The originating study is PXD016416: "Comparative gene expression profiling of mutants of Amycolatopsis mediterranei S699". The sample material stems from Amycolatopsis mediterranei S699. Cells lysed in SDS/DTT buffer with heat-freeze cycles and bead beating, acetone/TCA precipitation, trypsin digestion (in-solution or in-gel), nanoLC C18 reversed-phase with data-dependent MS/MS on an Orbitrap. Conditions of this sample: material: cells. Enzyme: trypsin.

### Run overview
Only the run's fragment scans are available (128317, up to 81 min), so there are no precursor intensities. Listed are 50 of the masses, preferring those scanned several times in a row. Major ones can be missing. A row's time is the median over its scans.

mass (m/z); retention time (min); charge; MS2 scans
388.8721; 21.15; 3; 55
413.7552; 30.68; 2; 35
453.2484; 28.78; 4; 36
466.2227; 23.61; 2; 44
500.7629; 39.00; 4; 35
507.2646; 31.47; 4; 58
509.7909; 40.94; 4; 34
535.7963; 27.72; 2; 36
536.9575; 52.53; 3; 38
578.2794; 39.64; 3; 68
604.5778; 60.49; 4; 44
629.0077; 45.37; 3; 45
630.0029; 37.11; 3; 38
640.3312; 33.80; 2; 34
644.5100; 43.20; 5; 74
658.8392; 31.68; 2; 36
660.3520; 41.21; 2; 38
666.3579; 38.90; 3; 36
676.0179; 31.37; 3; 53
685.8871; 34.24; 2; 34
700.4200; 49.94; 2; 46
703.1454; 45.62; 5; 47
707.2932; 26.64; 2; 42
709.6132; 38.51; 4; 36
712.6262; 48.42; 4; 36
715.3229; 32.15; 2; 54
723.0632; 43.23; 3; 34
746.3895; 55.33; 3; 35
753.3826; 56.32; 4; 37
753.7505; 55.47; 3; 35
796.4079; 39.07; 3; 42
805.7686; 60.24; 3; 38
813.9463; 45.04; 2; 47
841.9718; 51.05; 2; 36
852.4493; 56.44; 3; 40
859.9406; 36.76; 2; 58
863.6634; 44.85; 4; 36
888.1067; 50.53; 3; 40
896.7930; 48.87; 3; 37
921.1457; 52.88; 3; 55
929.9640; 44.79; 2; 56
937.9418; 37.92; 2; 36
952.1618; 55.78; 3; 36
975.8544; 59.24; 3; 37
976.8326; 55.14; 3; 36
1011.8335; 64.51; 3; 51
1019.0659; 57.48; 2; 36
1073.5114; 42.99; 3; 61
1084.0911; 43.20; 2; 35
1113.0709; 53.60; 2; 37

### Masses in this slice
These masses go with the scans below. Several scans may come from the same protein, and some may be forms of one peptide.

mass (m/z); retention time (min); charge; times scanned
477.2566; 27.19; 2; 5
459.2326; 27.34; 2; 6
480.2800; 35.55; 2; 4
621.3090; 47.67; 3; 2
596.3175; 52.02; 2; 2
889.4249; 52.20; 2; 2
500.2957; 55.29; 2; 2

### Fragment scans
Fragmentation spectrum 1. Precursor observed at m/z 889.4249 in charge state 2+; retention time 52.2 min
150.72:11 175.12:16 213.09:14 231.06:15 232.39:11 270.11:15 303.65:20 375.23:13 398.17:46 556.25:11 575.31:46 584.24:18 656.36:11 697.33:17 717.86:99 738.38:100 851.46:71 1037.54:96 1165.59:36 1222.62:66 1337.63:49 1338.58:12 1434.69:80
What each peak is:
y1 +R 175.12
y3 +TV 375.23
y5 +AE 575.31
y6 +Y 738.38
y7 +L 851.46
y8 +W 1037.54
y10 +GA 1165.59
y11 +G 1222.62
y12 +D 1337.63
y13 +P 1434.69
y13++ 717.86
b2 +DD 231.06
internal PD 213.09
internal PDG 270.11
internal PDGGA 398.17
internal PDGGAW 584.24
Sequence: DDLPDGGAWLYAETVR - near certain, 99%

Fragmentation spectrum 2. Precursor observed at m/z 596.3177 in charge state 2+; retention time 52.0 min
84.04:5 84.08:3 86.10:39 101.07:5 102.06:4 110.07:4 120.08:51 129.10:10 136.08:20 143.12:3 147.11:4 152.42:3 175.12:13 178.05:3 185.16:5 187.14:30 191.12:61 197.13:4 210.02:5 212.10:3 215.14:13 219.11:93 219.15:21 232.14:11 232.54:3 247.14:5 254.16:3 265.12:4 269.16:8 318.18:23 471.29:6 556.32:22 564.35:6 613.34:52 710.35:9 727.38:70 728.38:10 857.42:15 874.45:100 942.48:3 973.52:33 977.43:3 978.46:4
What each peak is:
y1 +R 175.12
y2 +G 232.14
y5 +PNL 556.32
y6 +G 613.34
y7 +N 727.38
y8 +F 874.45
y9 +V 973.52
b2 +AF 219.11
b3 +V 318.18
y7-NH3 710.35
y8-NH3 857.42
b9-H2O 942.48
a2 191.12
internal PN 212.10
internal FV-CO 219.15
internal FV 247.14
L/I immonium 86.10
F immonium 120.08
Sequence: AFVFNGPNLGR - near certain, 99%

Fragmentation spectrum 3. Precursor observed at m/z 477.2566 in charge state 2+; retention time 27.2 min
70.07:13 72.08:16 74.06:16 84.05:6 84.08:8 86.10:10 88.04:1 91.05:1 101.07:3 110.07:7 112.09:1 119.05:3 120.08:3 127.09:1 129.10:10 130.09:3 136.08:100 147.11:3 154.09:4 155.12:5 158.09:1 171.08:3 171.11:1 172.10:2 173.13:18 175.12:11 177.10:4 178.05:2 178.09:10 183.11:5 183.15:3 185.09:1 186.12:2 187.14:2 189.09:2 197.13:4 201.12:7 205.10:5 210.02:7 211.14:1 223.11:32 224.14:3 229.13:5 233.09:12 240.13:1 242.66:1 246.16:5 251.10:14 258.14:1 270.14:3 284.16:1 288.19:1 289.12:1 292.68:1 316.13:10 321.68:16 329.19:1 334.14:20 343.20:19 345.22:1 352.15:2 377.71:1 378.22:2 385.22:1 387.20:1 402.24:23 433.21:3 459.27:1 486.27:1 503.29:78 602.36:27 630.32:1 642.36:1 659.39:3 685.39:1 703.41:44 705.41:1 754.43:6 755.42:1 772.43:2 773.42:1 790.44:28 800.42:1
What each peak is:
y1 +R 175.12
y2 +A 246.16
y3 +V 345.22
y4 +G 402.24
y5 +T 503.29
y6 +V 602.36
y7 +T 703.41
y8 +S 790.44
b2 +YS 251.10
b3 +T 352.15
y1-NH3 158.09
y2-NH3 229.13
y4-NH3 385.22
y5-NH3 486.27
y6-H2O++ 292.68
y7-H2O 685.39
y7-H2O++ 343.20
y8-H2O 772.43
b2-H2O 233.09
b3-H2O 334.14
b4-H2O 433.21
a2 223.11
internal ST-H2O 171.08
internal VA 171.11
internal TV-CO 173.13
internal TV-H2O 183.11
internal ST 189.09
internal TV 201.12
internal VTG-H2O 240.13
internal VTG 258.14
V immonium 72.08
T immonium 74.06
R-NH3 immonium 112.09
Y immonium 136.08
Sequence: YSTVTGVAR - near certain, 99%

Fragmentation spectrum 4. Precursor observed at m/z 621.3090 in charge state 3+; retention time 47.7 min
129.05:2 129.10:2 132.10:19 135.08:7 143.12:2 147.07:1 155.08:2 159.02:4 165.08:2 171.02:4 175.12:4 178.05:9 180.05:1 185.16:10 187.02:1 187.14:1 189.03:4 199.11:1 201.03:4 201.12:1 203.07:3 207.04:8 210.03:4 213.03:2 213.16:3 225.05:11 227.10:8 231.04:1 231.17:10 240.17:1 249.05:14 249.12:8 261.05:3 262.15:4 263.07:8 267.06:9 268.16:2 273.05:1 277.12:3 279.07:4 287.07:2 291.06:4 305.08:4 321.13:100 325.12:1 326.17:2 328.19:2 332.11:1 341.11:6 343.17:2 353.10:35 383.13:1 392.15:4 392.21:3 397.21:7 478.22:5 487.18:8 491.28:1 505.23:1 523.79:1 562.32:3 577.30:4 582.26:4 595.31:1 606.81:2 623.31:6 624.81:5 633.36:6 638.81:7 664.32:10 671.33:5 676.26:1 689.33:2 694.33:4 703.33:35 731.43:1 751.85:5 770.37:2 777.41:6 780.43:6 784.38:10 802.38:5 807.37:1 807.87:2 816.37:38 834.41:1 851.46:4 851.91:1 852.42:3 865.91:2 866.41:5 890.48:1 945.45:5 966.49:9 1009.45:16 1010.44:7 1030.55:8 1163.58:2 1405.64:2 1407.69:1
What each peak is:
y1 +I 132.10
y2 +V 231.17
b3 +EGR 343.17
b9 1009.45
b9++ 505.23
b11++ +PG 582.26
b12++ +I 638.81
b13 +E 1405.64
b13++ 703.33
b14++ +P 751.85
b15++ +E 816.37
b16++ +V 865.91
y2-H2O 213.16
b9-CH4SO 945.45
b13-H2O++ 694.33
b15-H2O++ 807.37
b15-NH3++ 807.87
internal PGI 268.16
internal PEV 326.17
internal PGIE 397.21
internal PGIEPE 623.31
Sequence: EGRPM[Oxidation]VGEHPGIEPEVI - near certain, 99%

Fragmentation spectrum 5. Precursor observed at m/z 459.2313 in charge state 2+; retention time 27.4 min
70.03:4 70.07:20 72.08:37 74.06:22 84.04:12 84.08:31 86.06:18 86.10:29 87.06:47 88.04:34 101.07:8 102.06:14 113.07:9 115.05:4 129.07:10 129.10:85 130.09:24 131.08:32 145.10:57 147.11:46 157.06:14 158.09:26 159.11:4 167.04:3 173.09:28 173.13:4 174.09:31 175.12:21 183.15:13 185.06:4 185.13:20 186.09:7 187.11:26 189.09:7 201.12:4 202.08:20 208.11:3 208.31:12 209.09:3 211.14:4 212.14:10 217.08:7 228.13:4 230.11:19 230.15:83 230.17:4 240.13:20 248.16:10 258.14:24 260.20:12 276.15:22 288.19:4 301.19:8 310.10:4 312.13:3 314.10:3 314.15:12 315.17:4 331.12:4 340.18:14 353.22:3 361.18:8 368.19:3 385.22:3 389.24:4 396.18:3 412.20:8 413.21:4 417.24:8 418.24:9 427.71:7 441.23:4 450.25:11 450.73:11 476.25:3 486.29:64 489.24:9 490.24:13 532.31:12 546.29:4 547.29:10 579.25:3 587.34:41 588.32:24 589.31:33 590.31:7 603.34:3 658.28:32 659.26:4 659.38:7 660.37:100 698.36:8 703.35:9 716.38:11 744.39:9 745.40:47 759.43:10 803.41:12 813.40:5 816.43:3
What each peak is:
y1 +K 147.11
y2 +E 276.15
y3 +I 389.24
y4 +P 486.29
y5 +T 587.34
y6 +E 716.38
y7 +S 803.41
b2 +NS 202.08
b3 +E 331.12
y1-H2O 129.10
y1-NH3 130.09
y2-H2O 258.14
y6-H2O 698.36
b2-NH3 185.06
a1 87.06
a2 174.09
internal PIE 340.18
internal ETPI 441.23
P immonium 70.07
T immonium 74.06
E-H2O immonium 84.04
K-NH3 immonium 84.08
L/I immonium 86.10
E immonium 102.06
Sequence: NSETPIEK - near certain, 99%

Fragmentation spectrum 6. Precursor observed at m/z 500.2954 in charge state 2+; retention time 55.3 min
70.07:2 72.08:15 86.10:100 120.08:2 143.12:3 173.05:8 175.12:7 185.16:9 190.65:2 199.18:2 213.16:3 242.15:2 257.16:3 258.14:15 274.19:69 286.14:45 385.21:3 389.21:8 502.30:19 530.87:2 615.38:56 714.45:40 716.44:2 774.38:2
What each peak is:
y1 +R 175.12
y2 +V 274.19
y3 +D 389.21
y4 +L 502.30
y5 +L 615.38
y6 +V 714.45
b2 +DG 173.05
b3 +L 286.14
b4 +V 385.21
y2-NH3 257.16
a3 258.14
internal LV-CO 185.16
internal LV 213.16
V immonium 72.08
L/I immonium 86.10
Sequence: DGLVLLDVR - near certain, 99%

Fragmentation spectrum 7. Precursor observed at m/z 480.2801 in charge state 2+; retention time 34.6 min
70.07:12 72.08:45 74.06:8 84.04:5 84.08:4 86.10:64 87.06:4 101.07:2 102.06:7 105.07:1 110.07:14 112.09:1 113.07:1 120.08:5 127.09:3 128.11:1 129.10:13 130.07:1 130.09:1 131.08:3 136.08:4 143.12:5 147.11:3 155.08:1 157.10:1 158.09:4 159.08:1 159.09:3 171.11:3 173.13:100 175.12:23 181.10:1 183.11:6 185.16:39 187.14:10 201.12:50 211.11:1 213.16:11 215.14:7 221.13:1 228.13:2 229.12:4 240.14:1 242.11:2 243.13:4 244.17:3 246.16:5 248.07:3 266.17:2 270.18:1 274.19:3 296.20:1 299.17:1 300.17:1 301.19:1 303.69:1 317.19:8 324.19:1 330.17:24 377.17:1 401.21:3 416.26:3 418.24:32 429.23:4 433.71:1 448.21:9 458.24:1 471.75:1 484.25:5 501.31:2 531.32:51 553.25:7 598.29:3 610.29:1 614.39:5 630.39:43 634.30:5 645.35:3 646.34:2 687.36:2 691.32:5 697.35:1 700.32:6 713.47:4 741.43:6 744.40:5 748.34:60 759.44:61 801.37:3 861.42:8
What each peak is:
y1 +R 175.12
y2 +A 246.16
y3 +A 317.19
y4 +T 418.24
y5 +I 531.32
y5++ 266.17
y6 +V 630.39
y7 +E 759.44
b2 +SL 201.12
b3 +E 330.17
b4 +V 429.23
y1-NH3 158.09
y3-NH3 300.17
y4-NH3 401.21
y7-H2O 741.43
b2-H2O 183.11
a2 173.13
internal IT-CO 187.14
internal EV-H2O 211.11
internal IT 215.14
internal EV 229.12
internal LE 243.13
V immonium 72.08
T immonium 74.06
E-H2O immonium 84.04
L/I immonium 86.10
E immonium 102.06
R-NH3 immonium 112.09
Sequence: SLEVITAAR - near certain, 99%
Likely interfering peptide: VLGGWASDR [z=2] - b2 213.16, b3 270.18, y3 377.17, y4 448.21, y5 634.30, y6 691.32, y7 748.34, y8 861.42

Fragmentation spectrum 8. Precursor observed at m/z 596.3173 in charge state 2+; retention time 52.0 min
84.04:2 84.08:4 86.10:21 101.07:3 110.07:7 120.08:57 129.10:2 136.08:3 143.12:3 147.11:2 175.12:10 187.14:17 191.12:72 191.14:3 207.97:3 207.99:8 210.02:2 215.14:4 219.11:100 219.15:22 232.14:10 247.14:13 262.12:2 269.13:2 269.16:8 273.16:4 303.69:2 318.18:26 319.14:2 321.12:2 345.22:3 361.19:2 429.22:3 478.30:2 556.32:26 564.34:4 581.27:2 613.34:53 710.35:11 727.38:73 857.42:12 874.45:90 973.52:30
Same precursor as scan 2 and at about the same time. The peaks in common include that scan's b3, y1, y2, y5, y6, y7, y8 and y9.
What each peak is:
y1 +R 175.12
y2 +G 232.14
y3 +L 345.22
y5 +PN 556.32
y6 +G 613.34
y7 +N 727.38
y8 +F 874.45
y9 +V 973.52
b2 +AF 219.11
b3 +V 318.18
y7-NH3 710.35
y8-NH3 857.42
y8-NH3++ 429.22
a2 191.12
internal FV-CO 219.15
internal FV 247.14
internal FN 262.12
internal NGP 269.13
internal FNG 319.14
internal VFN 361.19
L/I immonium 86.10
F immonium 120.08
Sequence: AFVFNGPNLGR - near certain, 99%

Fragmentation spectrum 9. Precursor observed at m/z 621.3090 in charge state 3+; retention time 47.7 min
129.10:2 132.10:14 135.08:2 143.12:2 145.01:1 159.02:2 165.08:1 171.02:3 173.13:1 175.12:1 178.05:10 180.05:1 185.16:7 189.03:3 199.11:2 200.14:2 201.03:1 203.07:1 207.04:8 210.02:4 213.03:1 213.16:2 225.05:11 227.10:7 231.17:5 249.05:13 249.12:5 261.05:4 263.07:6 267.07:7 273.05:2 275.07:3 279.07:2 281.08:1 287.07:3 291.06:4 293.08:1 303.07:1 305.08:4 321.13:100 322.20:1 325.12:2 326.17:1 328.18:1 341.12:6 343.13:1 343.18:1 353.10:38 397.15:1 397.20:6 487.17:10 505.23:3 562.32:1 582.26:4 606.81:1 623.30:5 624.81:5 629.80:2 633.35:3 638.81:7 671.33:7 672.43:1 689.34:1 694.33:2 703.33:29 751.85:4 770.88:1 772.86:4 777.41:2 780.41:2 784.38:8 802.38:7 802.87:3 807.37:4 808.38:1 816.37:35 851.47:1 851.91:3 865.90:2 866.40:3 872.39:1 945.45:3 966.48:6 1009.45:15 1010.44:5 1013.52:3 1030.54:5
Same precursor as scan 4 and at about the same time. Recurring here: that scan's b11++, b12++, b13++, b14++, b15++, b16++, y1 and y2.
What each peak is:
y1 +I 132.10
y2 +V 231.17
b3 +EGR 343.18
b8 872.39
b9 +H 1009.45
b9++ 505.23
b11++ +PG 582.26
b12++ +I 638.81
b13++ +E 703.33
b14++ +P 751.85
b15++ +E 816.37
b16++ +V 865.90
y2-H2O 213.16
b9-CH4SO 945.45
b12-H2O++ 629.80
b13-H2O++ 694.33
b15-H2O++ 807.37
internal PEV 326.17
internal PGIE 397.20
internal PGIEPE 623.30
b16++ isotope 866.40
Sequence: EGRPM[Oxidation]VGEHPGIEPEVI - near certain, 99%

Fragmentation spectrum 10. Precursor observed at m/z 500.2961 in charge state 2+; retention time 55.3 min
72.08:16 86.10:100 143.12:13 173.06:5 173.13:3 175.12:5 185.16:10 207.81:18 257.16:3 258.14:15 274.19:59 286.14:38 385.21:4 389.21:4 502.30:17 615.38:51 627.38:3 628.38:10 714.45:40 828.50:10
The same precursor as scan 6 and at about the same time. Recurring here: that scan's b3, b4, y1, y2, y3, y4, y5 and y6.
What each peak is:
y1 +R 175.12
y2 +V 274.19
y3 +D 389.21
y4 +L 502.30
y5 +L 615.38
y6 +V 714.45
b2 +DG 173.06
b3 +L 286.14
b4 +V 385.21
y2-NH3 257.16
a3 258.14
V immonium 72.08
L/I immonium 86.10
Sequence: DGLVLLDVR - near certain, 99%

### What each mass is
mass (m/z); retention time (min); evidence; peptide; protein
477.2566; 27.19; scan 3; YSTVTGVAR; lipA
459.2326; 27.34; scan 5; NSETPIEK; lipA
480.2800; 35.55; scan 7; SLEVITAAR; lipA
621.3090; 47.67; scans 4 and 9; EGRPM[Oxidation]VGEHPGIEPEVI; Rhodanese-like protein (A0A9R0U5H8)
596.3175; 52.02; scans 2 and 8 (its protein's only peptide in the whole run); AFVFNGPNLGR; aroQ (rests on one peptide)
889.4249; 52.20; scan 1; DDLPDGGAWLYAETVR; lipA
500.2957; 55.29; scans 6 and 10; DGLVLLDVR; Rhodanese-like protein (A0A9R0U5H8)

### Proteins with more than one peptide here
- Scans 1, 3, 5 and 7: 4 peptides of Lipoyl synthase (lipA, A0A9R0U765). These scans cover residues 17-24, 117-141 and 200-208 of its 333 residues.
- Scans 4, 6, 9 and 10: 2 peptides of Rhodanese-like protein (RAM_00695, A0A9R0U5H8). These scans cover residues 21-29 and 103-119 of its 119 residues.